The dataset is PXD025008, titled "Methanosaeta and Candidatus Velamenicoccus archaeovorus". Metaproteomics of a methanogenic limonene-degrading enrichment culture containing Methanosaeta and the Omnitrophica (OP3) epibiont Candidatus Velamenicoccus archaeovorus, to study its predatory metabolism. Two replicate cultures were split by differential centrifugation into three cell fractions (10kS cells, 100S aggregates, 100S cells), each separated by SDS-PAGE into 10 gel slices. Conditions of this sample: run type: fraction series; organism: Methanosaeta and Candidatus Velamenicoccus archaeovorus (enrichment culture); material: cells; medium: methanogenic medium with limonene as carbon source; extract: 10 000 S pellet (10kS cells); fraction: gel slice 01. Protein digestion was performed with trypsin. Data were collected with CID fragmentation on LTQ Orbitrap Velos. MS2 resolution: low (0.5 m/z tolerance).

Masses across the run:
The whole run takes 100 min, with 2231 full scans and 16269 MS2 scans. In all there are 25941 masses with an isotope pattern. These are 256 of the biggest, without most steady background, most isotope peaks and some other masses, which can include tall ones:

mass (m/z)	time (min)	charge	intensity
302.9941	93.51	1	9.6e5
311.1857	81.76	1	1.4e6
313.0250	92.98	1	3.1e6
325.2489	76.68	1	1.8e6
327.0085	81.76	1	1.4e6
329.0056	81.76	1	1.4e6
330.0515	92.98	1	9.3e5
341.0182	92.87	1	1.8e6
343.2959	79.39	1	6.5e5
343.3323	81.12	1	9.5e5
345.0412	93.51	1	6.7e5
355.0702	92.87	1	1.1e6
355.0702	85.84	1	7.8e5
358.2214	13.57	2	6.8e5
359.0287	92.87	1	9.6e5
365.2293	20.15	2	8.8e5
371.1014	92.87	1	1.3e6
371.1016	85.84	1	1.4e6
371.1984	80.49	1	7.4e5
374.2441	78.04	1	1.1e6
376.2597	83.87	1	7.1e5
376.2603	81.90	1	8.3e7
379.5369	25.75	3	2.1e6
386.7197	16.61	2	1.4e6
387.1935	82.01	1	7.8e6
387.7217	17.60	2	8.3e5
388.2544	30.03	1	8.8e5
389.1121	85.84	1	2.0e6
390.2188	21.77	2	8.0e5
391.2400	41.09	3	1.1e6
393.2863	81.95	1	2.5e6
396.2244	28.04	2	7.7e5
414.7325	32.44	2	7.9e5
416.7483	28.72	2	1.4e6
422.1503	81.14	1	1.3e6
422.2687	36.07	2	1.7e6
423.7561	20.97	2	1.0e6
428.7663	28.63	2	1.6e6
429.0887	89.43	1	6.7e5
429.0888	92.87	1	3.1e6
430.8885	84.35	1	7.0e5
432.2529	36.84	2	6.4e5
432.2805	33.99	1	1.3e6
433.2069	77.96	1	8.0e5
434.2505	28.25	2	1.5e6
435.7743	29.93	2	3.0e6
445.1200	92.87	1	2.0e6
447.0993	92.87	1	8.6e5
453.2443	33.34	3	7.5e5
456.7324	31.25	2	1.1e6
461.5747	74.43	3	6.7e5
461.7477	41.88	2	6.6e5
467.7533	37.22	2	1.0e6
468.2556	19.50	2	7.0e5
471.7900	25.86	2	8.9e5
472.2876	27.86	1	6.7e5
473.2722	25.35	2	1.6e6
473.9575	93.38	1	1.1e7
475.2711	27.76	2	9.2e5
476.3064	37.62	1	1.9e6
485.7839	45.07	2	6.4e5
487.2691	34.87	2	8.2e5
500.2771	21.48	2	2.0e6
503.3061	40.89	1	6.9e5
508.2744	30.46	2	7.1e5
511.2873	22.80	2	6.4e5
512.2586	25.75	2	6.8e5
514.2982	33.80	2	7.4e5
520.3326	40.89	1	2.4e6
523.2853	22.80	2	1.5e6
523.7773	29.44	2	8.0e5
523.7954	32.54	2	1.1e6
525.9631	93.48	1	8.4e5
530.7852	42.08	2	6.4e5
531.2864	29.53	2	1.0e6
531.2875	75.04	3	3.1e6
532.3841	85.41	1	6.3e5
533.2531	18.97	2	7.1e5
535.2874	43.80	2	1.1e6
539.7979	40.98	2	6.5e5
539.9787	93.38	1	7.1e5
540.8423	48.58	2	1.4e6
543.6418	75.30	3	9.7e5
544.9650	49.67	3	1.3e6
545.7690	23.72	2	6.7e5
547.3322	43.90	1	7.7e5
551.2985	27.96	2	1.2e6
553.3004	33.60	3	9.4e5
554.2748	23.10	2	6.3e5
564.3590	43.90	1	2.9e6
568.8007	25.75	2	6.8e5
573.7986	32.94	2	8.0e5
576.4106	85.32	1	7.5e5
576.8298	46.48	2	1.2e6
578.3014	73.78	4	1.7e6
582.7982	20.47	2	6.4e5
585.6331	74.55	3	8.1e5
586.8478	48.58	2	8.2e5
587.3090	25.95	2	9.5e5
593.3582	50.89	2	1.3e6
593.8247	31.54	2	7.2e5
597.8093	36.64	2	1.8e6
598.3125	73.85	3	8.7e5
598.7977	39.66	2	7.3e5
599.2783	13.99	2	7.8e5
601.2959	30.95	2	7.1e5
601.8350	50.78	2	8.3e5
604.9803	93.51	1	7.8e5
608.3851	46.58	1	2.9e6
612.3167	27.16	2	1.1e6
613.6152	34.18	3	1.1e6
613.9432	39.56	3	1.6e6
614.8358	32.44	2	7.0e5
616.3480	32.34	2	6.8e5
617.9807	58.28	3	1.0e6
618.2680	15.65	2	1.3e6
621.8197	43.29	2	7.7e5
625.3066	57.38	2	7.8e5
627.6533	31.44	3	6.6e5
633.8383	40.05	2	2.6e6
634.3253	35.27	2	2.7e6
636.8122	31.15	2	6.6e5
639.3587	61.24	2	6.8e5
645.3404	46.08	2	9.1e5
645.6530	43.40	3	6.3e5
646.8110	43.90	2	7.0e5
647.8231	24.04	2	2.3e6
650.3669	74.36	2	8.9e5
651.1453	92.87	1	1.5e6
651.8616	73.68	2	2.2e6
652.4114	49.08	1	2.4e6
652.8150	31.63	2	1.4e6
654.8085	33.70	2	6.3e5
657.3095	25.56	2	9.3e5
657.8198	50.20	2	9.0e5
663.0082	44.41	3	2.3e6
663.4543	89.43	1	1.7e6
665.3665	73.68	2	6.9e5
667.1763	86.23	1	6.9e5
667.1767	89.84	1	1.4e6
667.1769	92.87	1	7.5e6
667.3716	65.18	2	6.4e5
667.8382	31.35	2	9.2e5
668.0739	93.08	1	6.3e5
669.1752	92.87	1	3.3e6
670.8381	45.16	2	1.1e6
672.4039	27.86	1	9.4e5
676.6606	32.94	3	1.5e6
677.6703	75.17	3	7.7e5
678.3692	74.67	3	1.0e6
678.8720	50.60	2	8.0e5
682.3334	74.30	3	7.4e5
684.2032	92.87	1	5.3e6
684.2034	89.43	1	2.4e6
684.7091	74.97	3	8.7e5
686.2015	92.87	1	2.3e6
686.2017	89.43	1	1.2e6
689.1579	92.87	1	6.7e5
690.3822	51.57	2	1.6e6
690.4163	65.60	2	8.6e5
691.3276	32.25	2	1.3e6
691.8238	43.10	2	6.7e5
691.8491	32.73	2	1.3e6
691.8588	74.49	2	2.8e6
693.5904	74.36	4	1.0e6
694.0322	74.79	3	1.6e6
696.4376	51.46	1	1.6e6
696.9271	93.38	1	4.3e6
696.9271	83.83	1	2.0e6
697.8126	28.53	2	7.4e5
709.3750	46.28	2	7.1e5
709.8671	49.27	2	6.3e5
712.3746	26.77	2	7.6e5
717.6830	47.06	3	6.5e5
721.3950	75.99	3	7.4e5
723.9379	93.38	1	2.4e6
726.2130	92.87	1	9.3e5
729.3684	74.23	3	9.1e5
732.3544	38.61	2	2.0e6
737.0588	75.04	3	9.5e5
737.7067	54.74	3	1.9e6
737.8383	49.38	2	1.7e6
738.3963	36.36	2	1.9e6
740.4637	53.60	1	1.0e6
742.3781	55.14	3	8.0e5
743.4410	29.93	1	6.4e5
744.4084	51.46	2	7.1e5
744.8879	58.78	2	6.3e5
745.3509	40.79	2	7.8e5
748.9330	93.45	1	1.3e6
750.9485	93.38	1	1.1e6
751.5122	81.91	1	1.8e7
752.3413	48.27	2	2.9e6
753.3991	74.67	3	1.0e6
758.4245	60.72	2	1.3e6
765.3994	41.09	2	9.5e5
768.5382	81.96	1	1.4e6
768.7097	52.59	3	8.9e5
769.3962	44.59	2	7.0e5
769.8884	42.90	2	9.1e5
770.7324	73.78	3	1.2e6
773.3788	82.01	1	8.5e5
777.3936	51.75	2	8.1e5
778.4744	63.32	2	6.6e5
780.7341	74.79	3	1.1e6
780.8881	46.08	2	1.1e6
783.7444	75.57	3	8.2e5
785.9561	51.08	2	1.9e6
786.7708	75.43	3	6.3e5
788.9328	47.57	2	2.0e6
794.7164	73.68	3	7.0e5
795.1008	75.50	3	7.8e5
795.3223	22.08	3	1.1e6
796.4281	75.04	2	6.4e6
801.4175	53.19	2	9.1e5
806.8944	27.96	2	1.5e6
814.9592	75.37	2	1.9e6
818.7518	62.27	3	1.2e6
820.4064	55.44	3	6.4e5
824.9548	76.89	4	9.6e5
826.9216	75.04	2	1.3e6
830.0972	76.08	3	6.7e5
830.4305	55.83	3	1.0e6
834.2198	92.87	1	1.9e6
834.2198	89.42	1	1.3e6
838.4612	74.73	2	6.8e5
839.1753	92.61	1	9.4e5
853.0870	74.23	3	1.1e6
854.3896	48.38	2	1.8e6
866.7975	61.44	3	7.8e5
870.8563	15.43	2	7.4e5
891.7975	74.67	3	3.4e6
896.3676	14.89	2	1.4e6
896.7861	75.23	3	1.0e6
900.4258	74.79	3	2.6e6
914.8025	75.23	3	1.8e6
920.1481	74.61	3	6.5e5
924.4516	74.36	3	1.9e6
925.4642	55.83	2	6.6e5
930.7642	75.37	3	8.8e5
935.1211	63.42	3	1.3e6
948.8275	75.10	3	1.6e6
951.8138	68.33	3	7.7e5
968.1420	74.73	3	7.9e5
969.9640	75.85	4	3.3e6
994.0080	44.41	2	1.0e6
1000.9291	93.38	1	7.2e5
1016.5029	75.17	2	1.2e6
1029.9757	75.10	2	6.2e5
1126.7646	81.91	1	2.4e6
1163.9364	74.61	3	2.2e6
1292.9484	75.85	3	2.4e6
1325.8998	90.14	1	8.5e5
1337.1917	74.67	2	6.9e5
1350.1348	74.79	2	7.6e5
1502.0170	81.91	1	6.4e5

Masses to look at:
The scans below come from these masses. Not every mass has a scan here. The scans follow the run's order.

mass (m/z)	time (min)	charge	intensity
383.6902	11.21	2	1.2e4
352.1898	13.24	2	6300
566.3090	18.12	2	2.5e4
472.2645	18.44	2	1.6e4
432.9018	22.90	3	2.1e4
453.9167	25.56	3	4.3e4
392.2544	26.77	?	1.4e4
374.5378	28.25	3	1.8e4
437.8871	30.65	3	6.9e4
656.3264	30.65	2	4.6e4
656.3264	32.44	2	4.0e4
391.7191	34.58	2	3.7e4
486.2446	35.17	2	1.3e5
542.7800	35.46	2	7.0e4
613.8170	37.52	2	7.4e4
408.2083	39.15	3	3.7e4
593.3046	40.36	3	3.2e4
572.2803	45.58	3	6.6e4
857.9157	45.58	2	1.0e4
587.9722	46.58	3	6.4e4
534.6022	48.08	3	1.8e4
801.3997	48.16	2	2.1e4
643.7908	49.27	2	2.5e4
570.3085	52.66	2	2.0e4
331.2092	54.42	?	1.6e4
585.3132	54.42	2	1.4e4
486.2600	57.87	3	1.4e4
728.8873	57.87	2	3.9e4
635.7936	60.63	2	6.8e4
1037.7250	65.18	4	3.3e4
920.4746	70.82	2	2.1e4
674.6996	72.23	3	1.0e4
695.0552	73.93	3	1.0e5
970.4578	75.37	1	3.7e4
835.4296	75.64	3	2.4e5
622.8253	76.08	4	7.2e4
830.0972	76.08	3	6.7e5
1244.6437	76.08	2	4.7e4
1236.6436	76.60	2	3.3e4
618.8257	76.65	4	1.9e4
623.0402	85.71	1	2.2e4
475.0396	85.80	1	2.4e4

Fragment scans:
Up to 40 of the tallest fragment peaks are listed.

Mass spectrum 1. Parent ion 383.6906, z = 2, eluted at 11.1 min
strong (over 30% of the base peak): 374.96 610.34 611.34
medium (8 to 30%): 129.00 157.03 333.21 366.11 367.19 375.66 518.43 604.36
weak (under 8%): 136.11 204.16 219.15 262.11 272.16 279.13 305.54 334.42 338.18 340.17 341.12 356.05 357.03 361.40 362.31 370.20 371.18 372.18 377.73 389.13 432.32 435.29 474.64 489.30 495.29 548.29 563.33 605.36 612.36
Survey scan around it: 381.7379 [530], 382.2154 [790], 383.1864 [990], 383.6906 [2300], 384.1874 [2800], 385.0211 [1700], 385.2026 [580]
Assignment: GVDQYGK (prob. 0.98)
Ions assigned: 129.00: a2 or y1-H2O; 136.11: imm(Y); 157.03: b2; 204.16: y2; 272.16: b3; 367.19: y3; 372.18: a4; 374.96: parent-H2O 2+; 375.66: parent-NH3 2+; 495.29: y4; 563.33: b5; 610.34: y5; 611.34: y5 iso1

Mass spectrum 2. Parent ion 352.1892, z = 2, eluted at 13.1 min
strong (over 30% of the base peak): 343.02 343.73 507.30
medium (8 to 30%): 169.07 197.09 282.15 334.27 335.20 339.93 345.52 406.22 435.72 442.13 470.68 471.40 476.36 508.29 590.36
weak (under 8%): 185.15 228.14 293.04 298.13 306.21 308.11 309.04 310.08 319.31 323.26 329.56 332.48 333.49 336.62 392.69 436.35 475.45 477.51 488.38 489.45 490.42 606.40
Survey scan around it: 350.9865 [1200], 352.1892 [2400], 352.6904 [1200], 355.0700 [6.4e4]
Assignment: unassigned

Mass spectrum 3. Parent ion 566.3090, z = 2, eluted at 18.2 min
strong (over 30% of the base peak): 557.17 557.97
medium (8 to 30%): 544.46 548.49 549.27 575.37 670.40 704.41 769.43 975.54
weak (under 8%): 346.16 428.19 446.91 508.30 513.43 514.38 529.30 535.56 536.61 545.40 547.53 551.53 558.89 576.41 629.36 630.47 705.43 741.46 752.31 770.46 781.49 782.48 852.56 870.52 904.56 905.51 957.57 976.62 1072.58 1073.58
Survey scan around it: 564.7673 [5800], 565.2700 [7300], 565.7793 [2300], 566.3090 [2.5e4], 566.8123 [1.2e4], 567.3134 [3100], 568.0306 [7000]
Assignment: RAAEELVTSR (prob. 0.99)
Ions assigned: 346.16: y3-NH3; 428.19: b4; 529.30: a5; 575.37: y5; 576.41: y5 iso1; 670.40: b6; 704.41: y6; 705.43: y6 iso1; 741.46: a7; 752.31: b7-NH3; 769.43: b7; 770.46: b7 iso1; 852.56: b8-H2O; 870.52: b8; 904.56: y8; 905.51: y8 iso1; 975.54: y9; 976.62: y9 iso1

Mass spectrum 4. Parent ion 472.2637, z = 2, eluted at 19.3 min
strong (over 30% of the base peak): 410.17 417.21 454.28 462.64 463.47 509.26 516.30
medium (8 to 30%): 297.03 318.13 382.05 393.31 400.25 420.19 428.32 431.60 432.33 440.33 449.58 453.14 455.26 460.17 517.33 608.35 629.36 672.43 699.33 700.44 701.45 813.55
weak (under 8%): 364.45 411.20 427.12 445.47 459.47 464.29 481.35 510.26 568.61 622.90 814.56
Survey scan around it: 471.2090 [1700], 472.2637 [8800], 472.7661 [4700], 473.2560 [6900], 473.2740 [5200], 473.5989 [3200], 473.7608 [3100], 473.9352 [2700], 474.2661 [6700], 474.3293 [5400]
Assignment: ENALVVNGK (prob. 0.99)
Ions assigned: 297.03: b3-H2O; 318.13: y3; 410.17: b4-H2O; 417.21: y4; 428.32: b4; 463.47: parent-H2O 2+; 509.26: b5-H2O; 516.30: y5; 517.33: y5 iso1; 608.35: b6-H2O; 629.36: y6; 700.44: y7; 701.45: y7 iso1

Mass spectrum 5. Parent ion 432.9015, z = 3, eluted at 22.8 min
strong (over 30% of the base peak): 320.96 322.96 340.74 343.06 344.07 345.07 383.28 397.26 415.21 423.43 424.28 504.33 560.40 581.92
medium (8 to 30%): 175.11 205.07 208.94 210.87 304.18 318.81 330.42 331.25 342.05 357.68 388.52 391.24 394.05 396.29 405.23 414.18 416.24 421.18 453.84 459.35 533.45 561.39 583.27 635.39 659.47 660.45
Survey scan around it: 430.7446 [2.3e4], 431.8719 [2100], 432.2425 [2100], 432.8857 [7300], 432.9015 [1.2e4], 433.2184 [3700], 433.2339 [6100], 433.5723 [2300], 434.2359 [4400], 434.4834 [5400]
Assignment: NKPENPLISER (prob. 0.99)
Ions assigned: 175.11: y1; 304.18: y2; 340.74: b6 2+; 357.68: y6 2+; 391.24: y3; 397.26: b7 2+; 415.21: y7 2+; 453.84: b8 2+; 504.33: y4; 583.27: b5

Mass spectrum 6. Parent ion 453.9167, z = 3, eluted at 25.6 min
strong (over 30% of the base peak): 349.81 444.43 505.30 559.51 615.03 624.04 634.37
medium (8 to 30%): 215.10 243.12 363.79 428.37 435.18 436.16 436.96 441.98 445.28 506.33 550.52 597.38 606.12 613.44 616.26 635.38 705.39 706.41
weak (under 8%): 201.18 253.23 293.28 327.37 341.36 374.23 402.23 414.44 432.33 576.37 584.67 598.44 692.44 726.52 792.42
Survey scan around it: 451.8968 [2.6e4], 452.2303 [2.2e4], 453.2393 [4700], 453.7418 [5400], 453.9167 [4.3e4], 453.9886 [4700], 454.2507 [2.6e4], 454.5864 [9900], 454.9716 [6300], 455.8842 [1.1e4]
Assignment: IEKELLETQEK (prob. 0.99)
Ions assigned: 215.10: a2; 243.12: b2; 253.23: y4 2+; 363.79: b6 2+; 374.23: y6 2+; 428.37: b7 2+; 505.30: y4; 506.33: y4 iso1; 550.52: y9-H2O 2+; 559.51: y9 2+; 613.44: b5; 615.03: y10-H2O 2+; 624.04: y10 2+; 634.37: y5; 635.38: y5 iso1; 726.52: b6

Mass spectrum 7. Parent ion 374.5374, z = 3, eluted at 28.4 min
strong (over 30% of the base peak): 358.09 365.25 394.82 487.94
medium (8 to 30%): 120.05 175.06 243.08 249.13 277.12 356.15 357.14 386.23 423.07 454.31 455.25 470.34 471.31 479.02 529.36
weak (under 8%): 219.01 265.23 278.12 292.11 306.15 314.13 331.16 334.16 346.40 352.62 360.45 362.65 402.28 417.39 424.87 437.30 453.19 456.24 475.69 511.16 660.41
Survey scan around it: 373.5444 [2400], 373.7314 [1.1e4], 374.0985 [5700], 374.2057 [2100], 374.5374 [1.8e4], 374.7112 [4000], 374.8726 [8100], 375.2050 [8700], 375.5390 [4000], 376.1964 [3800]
Assignment: FWKEEGVVK (prob. 0.90)
Ions assigned: 120.05: imm(F); 306.15: a2; 334.16: b2; 394.82: y7 2+; 402.28: y4; 487.94: y8 2+; 660.41: y6

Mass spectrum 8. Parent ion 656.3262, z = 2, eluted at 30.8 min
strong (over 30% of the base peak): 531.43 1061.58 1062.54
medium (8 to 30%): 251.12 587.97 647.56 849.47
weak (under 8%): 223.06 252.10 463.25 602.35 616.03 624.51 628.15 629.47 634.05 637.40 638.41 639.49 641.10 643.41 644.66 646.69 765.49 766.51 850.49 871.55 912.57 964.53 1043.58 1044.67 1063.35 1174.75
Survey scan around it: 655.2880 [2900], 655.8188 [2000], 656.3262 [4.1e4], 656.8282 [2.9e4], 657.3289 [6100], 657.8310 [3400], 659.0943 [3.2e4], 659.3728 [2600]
Assignment: HLPN(deam)GGTGALSMR (prob. 0.90)
Ions assigned: 223.06: a2; 251.12: b2; 463.25: b4; 531.43: y11 2+; 587.97: y12 2+; 647.56: parent-H2O 2+; 849.47: y9; 850.49: y9 iso1; 1043.58: y11-H2O; 1044.67: y11-H2O iso1; 1061.58: y11; 1062.54: y11 iso1

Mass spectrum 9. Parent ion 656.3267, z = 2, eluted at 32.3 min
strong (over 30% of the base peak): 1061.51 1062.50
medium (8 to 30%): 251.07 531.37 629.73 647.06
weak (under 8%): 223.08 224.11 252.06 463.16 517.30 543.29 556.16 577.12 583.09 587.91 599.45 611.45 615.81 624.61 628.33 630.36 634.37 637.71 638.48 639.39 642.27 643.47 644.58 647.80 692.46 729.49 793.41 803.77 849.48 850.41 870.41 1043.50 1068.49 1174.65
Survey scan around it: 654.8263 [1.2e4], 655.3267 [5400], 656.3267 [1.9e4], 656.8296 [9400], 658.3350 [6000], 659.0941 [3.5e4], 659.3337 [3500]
The same precursor as scan 8, but 2 min later. Recurring here: that scan's b2, y9, y11, y11 2+ and y12 2+.
Assignment: HLPN(deam)GGTGALSMR (prob. 0.75); else something else (prob. 0.25)
Ions assigned: 223.08: a2; 251.07: b2; 531.37: y11 2+; 587.91: y12 2+; 634.37: y6; 647.06: parent-H2O 2+; 849.48: y9; 850.41: y9 iso1; 1061.51: y11; 1062.50: y11 iso1

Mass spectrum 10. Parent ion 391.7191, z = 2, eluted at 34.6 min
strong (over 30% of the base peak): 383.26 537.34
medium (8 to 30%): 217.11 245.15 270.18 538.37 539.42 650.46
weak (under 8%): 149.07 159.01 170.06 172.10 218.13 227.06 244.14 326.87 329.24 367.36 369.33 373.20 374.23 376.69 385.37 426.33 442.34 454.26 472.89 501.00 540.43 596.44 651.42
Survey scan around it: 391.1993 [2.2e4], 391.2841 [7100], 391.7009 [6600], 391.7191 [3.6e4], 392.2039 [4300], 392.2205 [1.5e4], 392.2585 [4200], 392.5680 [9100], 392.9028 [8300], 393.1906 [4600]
Assignment: WGPIGPR (prob. 0.98)
Ions assigned: 244.14: b2; 270.18: y5 2+; 329.24: y3; 426.33: a4; 442.34: y4; 454.26: b4; 539.42: y5; 540.43: y5 iso1; 596.44: y6

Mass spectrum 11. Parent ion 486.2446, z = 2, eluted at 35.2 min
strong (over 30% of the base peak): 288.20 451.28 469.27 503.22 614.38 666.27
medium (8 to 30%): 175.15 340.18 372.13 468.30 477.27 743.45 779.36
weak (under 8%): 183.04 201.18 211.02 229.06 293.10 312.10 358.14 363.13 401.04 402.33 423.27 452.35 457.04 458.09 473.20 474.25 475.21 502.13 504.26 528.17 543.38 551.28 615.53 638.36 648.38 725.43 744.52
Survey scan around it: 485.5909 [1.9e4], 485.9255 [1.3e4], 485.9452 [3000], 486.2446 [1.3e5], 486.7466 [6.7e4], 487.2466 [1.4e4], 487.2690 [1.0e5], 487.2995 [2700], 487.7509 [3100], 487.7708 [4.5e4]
Assignment: EVEYYLR (prob. 0.99)
Ions assigned: 175.15: y1; 201.18: a2; 211.02: b2-H2O; 229.06: b2; 288.20: y2; 340.18: b3-H2O; 358.14: b3; 372.13: y5 2+; 451.28: y3; 452.35: y3 iso1; 477.27: parent-H2O 2+; 503.22: b4-H2O; 504.26: b4-H2O iso1; 614.38: y4; 615.53: y4 iso1; 666.27: b5-H2O; 725.43: y5-H2O; 743.45: y5; 744.52: y5 iso1; 779.36: b6-H2O

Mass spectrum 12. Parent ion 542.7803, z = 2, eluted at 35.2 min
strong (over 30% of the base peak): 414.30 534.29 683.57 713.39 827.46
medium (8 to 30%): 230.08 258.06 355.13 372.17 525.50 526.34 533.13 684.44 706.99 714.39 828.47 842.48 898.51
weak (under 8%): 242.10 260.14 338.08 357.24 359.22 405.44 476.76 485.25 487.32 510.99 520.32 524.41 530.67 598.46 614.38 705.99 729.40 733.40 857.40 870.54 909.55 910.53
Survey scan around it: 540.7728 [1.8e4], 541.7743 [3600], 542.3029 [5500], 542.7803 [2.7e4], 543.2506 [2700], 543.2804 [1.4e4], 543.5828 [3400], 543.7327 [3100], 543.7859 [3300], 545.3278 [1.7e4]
Assignment: WANPEQLAR (prob. 0.99)
Ions assigned: 230.08: a2; 258.06: b2; 355.13: b3-NH3; 357.24: y6 2+; 359.22: y3; 372.17: b3; 414.30: y7 2+; 487.32: y4; 713.39: y6; 714.39: y6 iso1; 827.46: y7; 828.47: y7 iso1; 898.51: y8

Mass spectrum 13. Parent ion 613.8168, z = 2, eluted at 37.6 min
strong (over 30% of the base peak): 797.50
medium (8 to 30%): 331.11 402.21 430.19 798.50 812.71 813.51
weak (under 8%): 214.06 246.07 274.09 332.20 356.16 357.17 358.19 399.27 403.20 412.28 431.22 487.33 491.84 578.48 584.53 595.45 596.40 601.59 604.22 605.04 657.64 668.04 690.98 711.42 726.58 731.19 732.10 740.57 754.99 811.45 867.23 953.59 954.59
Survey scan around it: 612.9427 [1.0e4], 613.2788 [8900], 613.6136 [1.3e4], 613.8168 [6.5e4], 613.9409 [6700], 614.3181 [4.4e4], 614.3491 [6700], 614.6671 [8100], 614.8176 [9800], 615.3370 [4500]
Assignment: SWGVPVNPQSR (prob. 0.99)
Ions assigned: 274.09: b2; 331.11: b3; 399.27: y7 2+; 402.21: a4; 430.19: b4; 431.22: b4 iso1; 487.33: y4; 605.04: parent-H2O 2+; 797.50: y7; 798.50: y7 iso1; 953.59: y9; 954.59: y9 iso1

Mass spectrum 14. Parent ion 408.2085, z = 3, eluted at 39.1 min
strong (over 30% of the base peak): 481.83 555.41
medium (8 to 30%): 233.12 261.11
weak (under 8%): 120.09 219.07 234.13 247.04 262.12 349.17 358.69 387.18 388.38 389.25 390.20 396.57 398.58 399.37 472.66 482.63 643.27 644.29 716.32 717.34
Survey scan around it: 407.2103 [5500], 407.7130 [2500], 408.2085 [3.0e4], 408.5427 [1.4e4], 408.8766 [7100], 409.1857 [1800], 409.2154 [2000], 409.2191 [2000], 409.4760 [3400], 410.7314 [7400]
Assignment: LFFVSEESHK (prob. 0.80); else something else (prob. 0.20)
Ions assigned: 233.12: a2; 261.11: b2; 390.20: b3-H2O; 472.66: y8-H2O 2+; 481.83: y8 2+; 555.41: y9 2+; 716.32: y6; 717.34: y6 iso1

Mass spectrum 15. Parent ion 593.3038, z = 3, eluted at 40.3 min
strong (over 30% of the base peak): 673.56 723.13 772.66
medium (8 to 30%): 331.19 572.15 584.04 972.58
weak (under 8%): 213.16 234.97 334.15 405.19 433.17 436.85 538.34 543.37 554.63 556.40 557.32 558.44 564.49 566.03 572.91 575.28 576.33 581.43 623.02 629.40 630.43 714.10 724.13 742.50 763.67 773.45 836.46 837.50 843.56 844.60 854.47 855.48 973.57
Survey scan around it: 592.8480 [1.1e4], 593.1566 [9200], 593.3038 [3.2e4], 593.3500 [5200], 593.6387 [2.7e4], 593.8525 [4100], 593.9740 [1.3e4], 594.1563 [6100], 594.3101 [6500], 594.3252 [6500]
Assignment: SM(ox)VVTEQDVADKLQAK (prob. 0.90)
Ions assigned: 234.97: b2; 334.15: b3; 433.17: b4; 564.49: y15 3+; 623.02: y11 2+; 673.56: y12 2+; 723.13: y13 2+; 772.66: y14 2+; 854.47: y8-H2O

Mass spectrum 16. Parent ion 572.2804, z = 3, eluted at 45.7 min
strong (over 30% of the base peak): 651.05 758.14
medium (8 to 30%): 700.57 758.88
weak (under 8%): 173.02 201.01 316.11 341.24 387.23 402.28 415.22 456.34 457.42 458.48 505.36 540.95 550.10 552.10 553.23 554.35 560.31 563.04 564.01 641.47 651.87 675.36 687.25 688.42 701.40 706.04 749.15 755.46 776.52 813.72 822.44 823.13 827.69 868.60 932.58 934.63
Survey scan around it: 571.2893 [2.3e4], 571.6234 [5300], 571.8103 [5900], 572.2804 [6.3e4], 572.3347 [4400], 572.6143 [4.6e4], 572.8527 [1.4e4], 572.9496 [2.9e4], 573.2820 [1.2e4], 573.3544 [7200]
Assignment: AEDVYGYTRDELVGK (prob. 0.90)
Ions assigned: 201.01: b2; 316.11: b3; 387.23: a4; 415.22: b4; 651.05: y11 2+; 700.57: y12 2+; 758.14: y13 2+; 822.44: y14 2+

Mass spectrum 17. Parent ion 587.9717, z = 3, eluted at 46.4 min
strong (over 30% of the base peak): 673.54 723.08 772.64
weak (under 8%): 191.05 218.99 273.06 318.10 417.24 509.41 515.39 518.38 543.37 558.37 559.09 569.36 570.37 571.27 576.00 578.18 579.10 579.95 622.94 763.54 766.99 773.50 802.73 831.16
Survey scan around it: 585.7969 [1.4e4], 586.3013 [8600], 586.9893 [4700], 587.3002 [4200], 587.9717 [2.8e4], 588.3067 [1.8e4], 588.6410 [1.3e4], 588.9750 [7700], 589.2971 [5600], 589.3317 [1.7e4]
Compared with scan 15, this peptide measures about 16.00 Da lighter. Shared peaks include scan 15's y11 2+, y12 2+, y13 2+ and y14 2+. Shifted by that mass: scan 15's b2 to 218.99, b3 to 318.10, b4 to 417.24.
Assignment: SMVVTEQDVADKLQAK (prob. 0.90)
Ions assigned: 191.05: a2; 218.99: b2; 318.10: b3; 417.24: b4; 515.39: y14 3+; 569.36: y5-H2O; 570.37: y5-NH3; 622.94: y11 2+; 673.54: y12 2+; 723.08: y13 2+; 763.54: y14-H2O 2+; 772.64: y14 2+

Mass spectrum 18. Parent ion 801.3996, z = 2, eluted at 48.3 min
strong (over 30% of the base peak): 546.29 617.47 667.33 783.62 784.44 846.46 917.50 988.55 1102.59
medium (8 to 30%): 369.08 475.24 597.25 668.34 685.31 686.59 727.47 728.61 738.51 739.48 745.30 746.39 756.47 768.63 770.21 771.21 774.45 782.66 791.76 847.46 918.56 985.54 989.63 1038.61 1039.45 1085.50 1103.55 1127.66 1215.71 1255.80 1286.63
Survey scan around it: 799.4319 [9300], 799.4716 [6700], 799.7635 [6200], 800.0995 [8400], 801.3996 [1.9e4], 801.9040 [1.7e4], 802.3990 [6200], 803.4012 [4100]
Assignment: EWALNAATQAAQEAK (prob. 0.99)
Ions assigned: 475.24: y4; 546.29: y5; 597.25: b5-NH3; 617.47: y6; 667.33: b6-H2O; 685.31: b6; 745.30: y7; 746.39: y7 iso1; 756.47: b7; 846.46: y8; 847.46: y8 iso1; 917.50: y9; 918.56: y9 iso1; 985.54: b9; 988.55: y10; 989.63: y10 iso1; 1038.61: b10-H2O; 1039.45: b10-H2O iso1; 1102.59: y11; 1103.55: y11 iso1; 1127.66: b11; 1215.71: y12; 1286.63: y13

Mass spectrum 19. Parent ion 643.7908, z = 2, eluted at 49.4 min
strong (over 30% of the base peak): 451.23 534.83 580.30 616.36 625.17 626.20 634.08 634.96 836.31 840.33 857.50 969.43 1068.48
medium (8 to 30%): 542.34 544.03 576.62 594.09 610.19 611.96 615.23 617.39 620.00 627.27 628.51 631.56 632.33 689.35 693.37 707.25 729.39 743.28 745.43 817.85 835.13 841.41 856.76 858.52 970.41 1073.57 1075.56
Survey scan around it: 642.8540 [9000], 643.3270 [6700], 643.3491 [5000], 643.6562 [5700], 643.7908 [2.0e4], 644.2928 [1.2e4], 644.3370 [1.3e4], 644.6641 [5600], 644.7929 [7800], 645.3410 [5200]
Assignment: SMVEM(ox)LEFER (prob. 0.99)
Ions assigned: 451.23: y3; 534.83: y8 2+; 580.30: y4; 594.09: b5; 689.35: b6-H2O; 693.37: y5; 707.25: b6; 836.31: b7; 840.33: y6; 841.41: y6 iso1; 969.43: y7; 970.41: y7 iso1; 1068.48: y8

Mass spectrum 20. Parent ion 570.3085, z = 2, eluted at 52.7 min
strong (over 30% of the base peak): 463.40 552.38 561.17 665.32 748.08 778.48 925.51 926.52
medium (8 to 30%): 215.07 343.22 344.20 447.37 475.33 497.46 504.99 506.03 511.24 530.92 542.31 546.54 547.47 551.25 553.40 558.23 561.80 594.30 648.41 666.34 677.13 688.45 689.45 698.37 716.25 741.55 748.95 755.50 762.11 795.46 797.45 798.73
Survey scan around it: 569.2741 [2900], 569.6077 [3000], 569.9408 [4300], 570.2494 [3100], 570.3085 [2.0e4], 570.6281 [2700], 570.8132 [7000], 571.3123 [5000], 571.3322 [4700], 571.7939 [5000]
Assignment: ITFLANDFAK (prob. 0.85); else something else (prob. 0.15)
Ions assigned: 215.07: b2; 344.20: b3-H2O; 447.37: a4; 463.40: y8 2+; 475.33: b4; 561.17: parent-H2O 2+; 594.30: y5; 665.32: y6; 666.34: y6 iso1; 778.48: y7; 925.51: y8; 926.52: y8 iso1

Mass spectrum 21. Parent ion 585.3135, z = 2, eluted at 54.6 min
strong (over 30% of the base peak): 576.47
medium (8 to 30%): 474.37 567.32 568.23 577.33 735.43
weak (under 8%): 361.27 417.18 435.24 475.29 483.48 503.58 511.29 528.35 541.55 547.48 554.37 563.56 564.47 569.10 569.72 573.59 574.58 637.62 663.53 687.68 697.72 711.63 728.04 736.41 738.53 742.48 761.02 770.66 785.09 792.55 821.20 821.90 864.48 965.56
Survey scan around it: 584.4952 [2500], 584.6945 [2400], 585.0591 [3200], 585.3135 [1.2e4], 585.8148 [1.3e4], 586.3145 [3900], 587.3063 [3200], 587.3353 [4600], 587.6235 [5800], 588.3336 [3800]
Assignment: FGTEFNILTK (prob. 0.99)
Ions assigned: 361.27: y3; 417.18: b4-H2O; 435.24: b4; 474.37: y4; 475.29: y4 iso1; 576.47: parent-H2O 2+; 735.43: y6; 736.41: y6 iso1; 864.48: y7; 965.56: y8

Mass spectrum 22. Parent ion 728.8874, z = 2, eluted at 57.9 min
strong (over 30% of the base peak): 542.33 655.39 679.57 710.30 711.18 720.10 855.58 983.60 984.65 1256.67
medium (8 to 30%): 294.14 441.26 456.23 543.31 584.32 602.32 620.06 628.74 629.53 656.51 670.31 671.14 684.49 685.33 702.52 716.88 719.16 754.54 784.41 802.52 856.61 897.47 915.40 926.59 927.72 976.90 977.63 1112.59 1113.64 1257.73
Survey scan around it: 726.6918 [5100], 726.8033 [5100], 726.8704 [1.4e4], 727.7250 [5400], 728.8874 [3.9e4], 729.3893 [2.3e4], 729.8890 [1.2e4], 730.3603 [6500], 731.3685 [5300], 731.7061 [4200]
Assignment: VTGSEGATVITFFK (prob. 0.99)
Ions assigned: 294.14: y2; 441.26: y3; 456.23: b5-H2O; 542.33: y4; 543.31: y4 iso1; 584.32: b7-H2O; 602.32: b7; 620.06: y12-H2O 2+; 655.39: y5; 656.51: y5 iso1; 679.57: y13 2+; 685.33: b8-H2O; 720.10: parent-H2O 2+; 754.54: y6; 784.41: b9-H2O; 802.52: b9; 855.58: y7; 856.61: y7 iso1; 897.47: b10-H2O; 915.40: b10; 926.59: y8; 927.72: y8 iso1; 983.60: y9; 984.65: y9 iso1; 1112.59: y10; 1113.64: y10 iso1; 1256.67: y12; 1257.73: y12 iso1

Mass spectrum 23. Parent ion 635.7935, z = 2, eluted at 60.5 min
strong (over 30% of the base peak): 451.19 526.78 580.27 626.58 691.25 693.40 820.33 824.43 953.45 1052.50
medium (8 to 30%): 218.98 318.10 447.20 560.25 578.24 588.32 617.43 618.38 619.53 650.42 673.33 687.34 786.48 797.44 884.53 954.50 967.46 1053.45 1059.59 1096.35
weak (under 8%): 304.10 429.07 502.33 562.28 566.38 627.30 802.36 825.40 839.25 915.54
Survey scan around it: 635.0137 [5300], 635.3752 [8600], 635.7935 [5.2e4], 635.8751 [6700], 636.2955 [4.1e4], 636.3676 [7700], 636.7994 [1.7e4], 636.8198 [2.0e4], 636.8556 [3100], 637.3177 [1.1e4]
Relative to scan 19, the neutral mass is about 15.99 Da lighter. The peaks in common include that scan's y3, y4 and y5. Moved by the same mass: scan 19's b5 to 578.24, b6 to 691.25, b7 to 820.33, y6 to 824.43, y7 to 953.45.
Assignment: SMVEMLEFER (prob. 0.99)
Ions assigned: 218.98: b2; 304.10: y2; 318.10: b3; 429.07: b4-H2O; 447.20: b4; 451.19: y3; 526.78: y8 2+; 560.25: b5-H2O; 562.28: y4-H2O; 578.24: b5; 580.27: y4; 626.58: parent-H2O 2+; 673.33: b6-H2O; 691.25: b6; 693.40: y5; 802.36: b7-H2O; 820.33: b7; 824.43: y6; 825.40: y6 iso1; 953.45: y7; 954.50: y7 iso1; 967.46: b8; 1052.50: y8; 1053.45: y8 iso1; 1096.35: b9

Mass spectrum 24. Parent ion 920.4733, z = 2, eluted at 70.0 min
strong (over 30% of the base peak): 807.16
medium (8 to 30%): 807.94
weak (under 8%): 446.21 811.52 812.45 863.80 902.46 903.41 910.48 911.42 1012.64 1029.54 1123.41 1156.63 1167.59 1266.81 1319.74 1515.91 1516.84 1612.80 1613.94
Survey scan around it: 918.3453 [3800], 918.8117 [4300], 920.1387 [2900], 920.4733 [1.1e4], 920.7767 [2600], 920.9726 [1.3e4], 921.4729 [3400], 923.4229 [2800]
Assignment: NLPPVYFVVSYDMPAK (prob. 0.99)
Ions assigned: 446.21: y4; 807.16: y14 2+; 811.52: y7; 812.45: y7 iso1; 1029.54: b9; 1612.80: y14; 1613.94: y14 iso1

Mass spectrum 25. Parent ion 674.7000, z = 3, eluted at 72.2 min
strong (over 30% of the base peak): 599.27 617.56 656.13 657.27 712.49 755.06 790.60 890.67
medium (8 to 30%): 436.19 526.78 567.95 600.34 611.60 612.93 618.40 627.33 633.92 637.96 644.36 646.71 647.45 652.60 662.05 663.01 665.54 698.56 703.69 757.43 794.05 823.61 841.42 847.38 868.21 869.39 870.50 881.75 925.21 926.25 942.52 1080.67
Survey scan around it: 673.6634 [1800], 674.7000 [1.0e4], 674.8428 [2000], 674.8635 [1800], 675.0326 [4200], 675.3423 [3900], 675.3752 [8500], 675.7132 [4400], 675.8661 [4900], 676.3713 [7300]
Assignment: LESLALKDPLTEIYNFR (prob. 0.99)
Ions assigned: 436.19: y3; 599.27: y4; 600.34: y4 iso1; 627.33: b6; 656.13: b12 2+; 698.56: y11 2+; 712.49: b13 2+ or y5; 755.06: y12 2+; 790.60: y13 2+; 794.05: b14 2+; 841.42: y6; 890.67: y15 2+; 942.52: y7; 1080.67: b10

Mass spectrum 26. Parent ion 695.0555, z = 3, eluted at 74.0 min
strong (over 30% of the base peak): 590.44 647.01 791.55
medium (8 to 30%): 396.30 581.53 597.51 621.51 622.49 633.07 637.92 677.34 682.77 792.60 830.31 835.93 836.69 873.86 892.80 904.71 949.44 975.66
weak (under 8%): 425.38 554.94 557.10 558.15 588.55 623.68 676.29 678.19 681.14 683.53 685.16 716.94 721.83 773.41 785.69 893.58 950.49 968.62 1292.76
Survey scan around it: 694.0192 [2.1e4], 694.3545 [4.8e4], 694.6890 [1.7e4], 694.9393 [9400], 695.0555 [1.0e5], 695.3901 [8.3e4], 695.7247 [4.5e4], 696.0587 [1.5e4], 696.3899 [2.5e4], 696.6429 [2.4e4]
Assignment: LGDHISVSSLVALPGVLSYR (prob. 0.90)
Ions assigned: 396.30: y7 2+ or b8-H2O 2+; 425.38: y3; 554.94: b11 2+; 581.53: b12-H2O 2+; 590.44: b12 2+; 637.92: y12 2+ or b13-H2O 2+; 647.01: b13 2+; 677.34: y6-NH3; 678.19: y6-NH3 iso1; 791.55: y7; 792.60: y7 iso1; 830.31: b17 2+; 873.86: b18 2+; 904.71: y8; 975.66: y9; 1292.76: b13

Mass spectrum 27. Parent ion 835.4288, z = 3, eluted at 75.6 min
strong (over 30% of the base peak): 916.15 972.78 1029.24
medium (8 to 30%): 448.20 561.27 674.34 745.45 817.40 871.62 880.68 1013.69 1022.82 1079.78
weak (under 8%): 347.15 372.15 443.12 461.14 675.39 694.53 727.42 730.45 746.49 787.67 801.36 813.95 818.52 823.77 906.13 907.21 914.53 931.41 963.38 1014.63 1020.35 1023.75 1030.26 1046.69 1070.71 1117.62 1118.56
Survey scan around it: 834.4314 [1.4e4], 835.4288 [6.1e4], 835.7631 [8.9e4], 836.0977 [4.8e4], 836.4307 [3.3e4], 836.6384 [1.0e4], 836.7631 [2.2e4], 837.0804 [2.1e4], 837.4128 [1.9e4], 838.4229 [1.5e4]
Assignment: EM(ox)LAPTAAIVGM(ox)GLADSVALITDGR (prob. 0.99)
Ions assigned: 347.15: y3; 372.15: b3-H2O; 448.20: y4; 461.14: b4; 561.27: y5; 674.34: y6; 675.39: y6 iso1; 694.53: b14 2+; 727.42: y7-H2O; 730.45: b7; 745.45: y7; 801.36: b8; 871.62: b18-H2O 2+; 880.68: b18 2+; 916.15: b19 2+; 931.41: y9; 972.78: b20 2+; 1013.69: b10 or y21-H2O 2+; 1022.82: y21 2+; 1029.24: b21 2+; 1046.69: y10; 1079.78: b22 2+; 1117.62: y11; 1118.56: y11 iso1

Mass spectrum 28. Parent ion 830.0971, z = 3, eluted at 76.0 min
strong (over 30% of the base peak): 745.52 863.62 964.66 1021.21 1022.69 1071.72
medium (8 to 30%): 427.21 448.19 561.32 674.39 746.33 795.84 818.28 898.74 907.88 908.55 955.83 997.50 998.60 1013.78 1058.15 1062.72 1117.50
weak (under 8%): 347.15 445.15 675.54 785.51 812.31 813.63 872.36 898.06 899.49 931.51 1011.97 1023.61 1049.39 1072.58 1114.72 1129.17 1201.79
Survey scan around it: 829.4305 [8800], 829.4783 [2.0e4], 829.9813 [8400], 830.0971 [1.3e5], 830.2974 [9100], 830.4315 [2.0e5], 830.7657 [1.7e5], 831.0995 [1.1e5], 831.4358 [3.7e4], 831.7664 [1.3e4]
Relative to scan 27, this peptide measures about 16.00 Da lighter. The peaks in common include that scan's y3, y4, y5, y6, y7, y9, y11 and y21 2+. Shifted by that mass, divided by the ion's charge: that scan's b4 to 445.15, b8 to 785.51, b18 2+ to 872.36, b19 2+ to 907.88, b20 2+ to 964.66.
Assignment: EMLAPTAAIVGM(ox)GLADSVALITDGR (prob. 0.99)
Ions assigned: 347.15: y3; 427.21: b4-H2O; 445.15: b4; 448.19: y4; 561.32: y5; 674.39: y6; 675.54: y6 iso1; 745.52: y7; 785.51: b8; 795.84: y16 2+; 863.62: b18-H2O 2+; 872.36: b18 2+; 907.88: b19 2+; 931.51: y9; 955.83: b20-H2O 2+; 964.66: b20 2+; 997.50: b10; 998.60: b10 iso1; 1011.97: b21-H2O 2+; 1013.78: y21-H2O 2+; 1021.21: b21 2+; 1022.69: y21 2+; 1058.15: y22 2+; 1062.72: b22-H2O 2+; 1071.72: b22 2+; 1114.72: y23 2+; 1117.50: y11; 1129.17: b23 2+; 1201.79: b12

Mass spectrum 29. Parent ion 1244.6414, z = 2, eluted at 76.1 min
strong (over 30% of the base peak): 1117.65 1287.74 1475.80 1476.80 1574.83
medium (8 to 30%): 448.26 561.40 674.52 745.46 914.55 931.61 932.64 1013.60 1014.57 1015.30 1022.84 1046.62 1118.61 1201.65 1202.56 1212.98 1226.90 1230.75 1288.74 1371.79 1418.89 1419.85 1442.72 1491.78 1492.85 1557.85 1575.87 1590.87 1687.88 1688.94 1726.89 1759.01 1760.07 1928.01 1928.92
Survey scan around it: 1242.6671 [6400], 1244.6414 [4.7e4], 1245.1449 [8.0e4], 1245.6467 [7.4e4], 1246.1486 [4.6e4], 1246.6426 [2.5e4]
Same neutral mass as scan 28, in a different charge state and at about the same time. A modification may sit on another residue here, which would move the fragments between the two sites. Shared peaks include scan 28's b12, y4, y5, y6, y7, y9 and y11.
Assignment: EM(ox)LAPTAAIVGMGLADSVALITDGR (prob. 0.99)
Ions assigned: 448.26: y4; 561.40: y5; 674.52: y6; 745.46: y7; 914.55: b9; 931.61: y9; 932.64: y9 iso1; 1013.60: b10; 1014.57: b10 iso1; 1046.62: y10; 1117.65: y11; 1118.61: y11 iso1; 1201.65: b12; 1202.56: b12 iso1; 1230.75: y12; 1287.74: y13; 1288.74: y13 iso1; 1371.79: b14; 1418.89: y14; 1419.85: y14 iso1; 1442.72: b15; 1475.80: y15; 1476.80: y15 iso1; 1557.85: b16; 1574.83: y16; 1575.87: y16 iso1; 1687.88: y17; 1688.94: y17 iso1; 1759.01: y18; 1760.07: y18 iso1; 1928.01: b20; 1928.92: b20 iso1

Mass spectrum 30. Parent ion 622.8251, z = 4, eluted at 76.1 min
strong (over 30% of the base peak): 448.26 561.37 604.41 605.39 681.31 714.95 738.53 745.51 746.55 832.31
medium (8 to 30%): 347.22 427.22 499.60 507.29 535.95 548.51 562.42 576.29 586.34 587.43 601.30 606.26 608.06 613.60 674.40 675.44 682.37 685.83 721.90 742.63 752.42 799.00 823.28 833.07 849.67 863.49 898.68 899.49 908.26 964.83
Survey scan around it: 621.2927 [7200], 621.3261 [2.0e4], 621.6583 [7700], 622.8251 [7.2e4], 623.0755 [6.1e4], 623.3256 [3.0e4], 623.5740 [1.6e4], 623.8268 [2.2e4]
Same neutral mass as scan 28, in a different charge state and at about the same time. Shared peaks include that scan's b19 2+, b20 2+, y3, y4, y5, y6 and y7.
Assignment: EMLAPTAAIVGM(ox)GLADSVALITDGR (prob. 0.60); else EM(ox)LAPTAAIVGMGLADSVALITDGR (prob. 0.30)
The fragments leave the site open.
Ions assigned, assuming the first: 347.22: y3; 427.22: b4-H2O; 448.26: y4; 561.37: y5; 562.42: y5 iso1; 601.30: b12 2+; 674.40: y6; 675.44: y6 iso1; 721.90: b15 2+; 745.51: y7; 746.55: y15 2+; 823.28: b17 2+; 863.49: b18-H2O 2+; 908.26: b19 2+; 964.83: b20 2+

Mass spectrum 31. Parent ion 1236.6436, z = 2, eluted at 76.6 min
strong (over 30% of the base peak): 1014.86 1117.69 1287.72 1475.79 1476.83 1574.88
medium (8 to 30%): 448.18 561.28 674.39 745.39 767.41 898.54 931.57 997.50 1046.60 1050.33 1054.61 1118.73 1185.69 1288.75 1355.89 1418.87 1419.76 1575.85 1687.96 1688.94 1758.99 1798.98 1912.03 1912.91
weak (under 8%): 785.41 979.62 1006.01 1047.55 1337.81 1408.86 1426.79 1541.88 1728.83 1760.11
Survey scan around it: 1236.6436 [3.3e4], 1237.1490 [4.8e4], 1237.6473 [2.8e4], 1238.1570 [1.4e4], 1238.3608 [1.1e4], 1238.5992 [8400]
Relative to scan 29, the neutral mass is about 16.00 Da lighter. Shared peaks include scan 29's y10, y11, y13, y14, y15, y16, y17 and y18. Moved by the same mass: that scan's b9 to 898.54, b10 to 997.50, b12 to 1185.69, b14 to 1355.89, b15 to 1426.79.
Assignment: EMLAPTAAIVGMGLADSVALITDGR (prob. 0.99)
Ions assigned: 448.18: y4; 561.28: y5; 674.39: y6; 745.39: y7; 767.41: b8-H2O; 785.41: b8; 898.54: b9; 931.57: y9; 979.62: b10-H2O; 997.50: b10; 1014.86: y21 2+; 1046.60: y10; 1047.55: y10 iso1; 1050.33: y22 2+; 1054.61: b11; 1117.69: y11; 1118.73: y11 iso1; 1185.69: b12; 1287.72: y13; 1288.75: y13 iso1; 1337.81: b14-H2O; 1355.89: b14; 1408.86: b15-H2O; 1418.87: y14; 1419.76: y14 iso1; 1426.79: b15; 1475.79: y15; 1476.83: y15 iso1; 1541.88: b16; 1574.88: y16; 1575.85: y16 iso1; 1687.96: y17; 1688.94: y17 iso1; 1758.99: y18; 1760.11: y18 iso1; 1798.98: b19; 1912.03: b20; 1912.91: b20 iso1

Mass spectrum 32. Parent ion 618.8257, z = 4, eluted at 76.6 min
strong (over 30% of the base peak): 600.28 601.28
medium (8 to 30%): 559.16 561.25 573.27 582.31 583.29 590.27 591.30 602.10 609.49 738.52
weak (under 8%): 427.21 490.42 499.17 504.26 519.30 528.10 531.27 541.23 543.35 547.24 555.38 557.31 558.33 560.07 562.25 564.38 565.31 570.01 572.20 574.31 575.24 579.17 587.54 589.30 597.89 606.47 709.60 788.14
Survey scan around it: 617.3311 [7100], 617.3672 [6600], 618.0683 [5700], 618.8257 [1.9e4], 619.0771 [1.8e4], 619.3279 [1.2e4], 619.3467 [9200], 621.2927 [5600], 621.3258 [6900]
Assignment: EMLAPTAAIVGMGLADSVALITDGR (prob. 0.60); else something else (prob. 0.40)
Ions assigned: 561.25: y5; 562.25: y5 iso1; 738.52: y15 2+

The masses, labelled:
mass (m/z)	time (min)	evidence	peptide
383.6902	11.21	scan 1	GVDQYGK
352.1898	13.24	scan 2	unassigned
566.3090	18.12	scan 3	RAAEELVTSR
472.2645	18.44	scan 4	ENALVVNGK
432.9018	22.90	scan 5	NKPENPLISER
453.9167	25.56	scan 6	IEKELLETQEK
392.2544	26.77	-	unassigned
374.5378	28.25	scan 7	FWKEEGVVK
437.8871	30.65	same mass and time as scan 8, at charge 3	HLPN(deam)GGTGALSMR
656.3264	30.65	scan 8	HLPN(deam)GGTGALSMR
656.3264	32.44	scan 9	HLPN(deam)GGTGALSMR (uncertain)
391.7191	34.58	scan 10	WGPIGPR
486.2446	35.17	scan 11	EVEYYLR
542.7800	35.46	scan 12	WANPEQLAR
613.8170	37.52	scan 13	SWGVPVNPQSR
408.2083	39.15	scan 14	LFFVSEESHK (uncertain)
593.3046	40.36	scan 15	SM(ox)VVTEQDVADKLQAK
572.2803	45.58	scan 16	AEDVYGYTRDELVGK
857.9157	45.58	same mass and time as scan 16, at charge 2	AEDVYGYTRDELVGK
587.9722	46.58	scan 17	SMVVTEQDVADKLQAK
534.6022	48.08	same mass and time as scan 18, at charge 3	EWALNAATQAAQEAK
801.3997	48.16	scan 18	EWALNAATQAAQEAK
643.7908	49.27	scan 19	SMVEM(ox)LEFER
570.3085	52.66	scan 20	ITFLANDFAK
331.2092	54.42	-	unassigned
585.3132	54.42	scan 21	FGTEFNILTK
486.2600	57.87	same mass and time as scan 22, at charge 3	VTGSEGATVITFFK
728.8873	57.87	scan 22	VTGSEGATVITFFK
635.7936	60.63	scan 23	SMVEMLEFER
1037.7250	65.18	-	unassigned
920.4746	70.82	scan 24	NLPPVYFVVSYDMPAK
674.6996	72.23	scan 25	LESLALKDPLTEIYNFR
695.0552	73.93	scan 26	LGDHISVSSLVALPGVLSYR
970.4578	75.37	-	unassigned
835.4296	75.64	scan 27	EM(ox)LAPTAAIVGM(ox)GLADSVALITDGR
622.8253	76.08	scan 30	EMLAPTAAIVGM(ox)GLADSVALITDGR (site uncertain)
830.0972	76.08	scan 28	EMLAPTAAIVGM(ox)GLADSVALITDGR
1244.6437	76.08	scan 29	EM(ox)LAPTAAIVGMGLADSVALITDGR
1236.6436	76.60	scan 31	EMLAPTAAIVGMGLADSVALITDGR
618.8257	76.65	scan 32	EMLAPTAAIVGMGLADSVALITDGR (uncertain)
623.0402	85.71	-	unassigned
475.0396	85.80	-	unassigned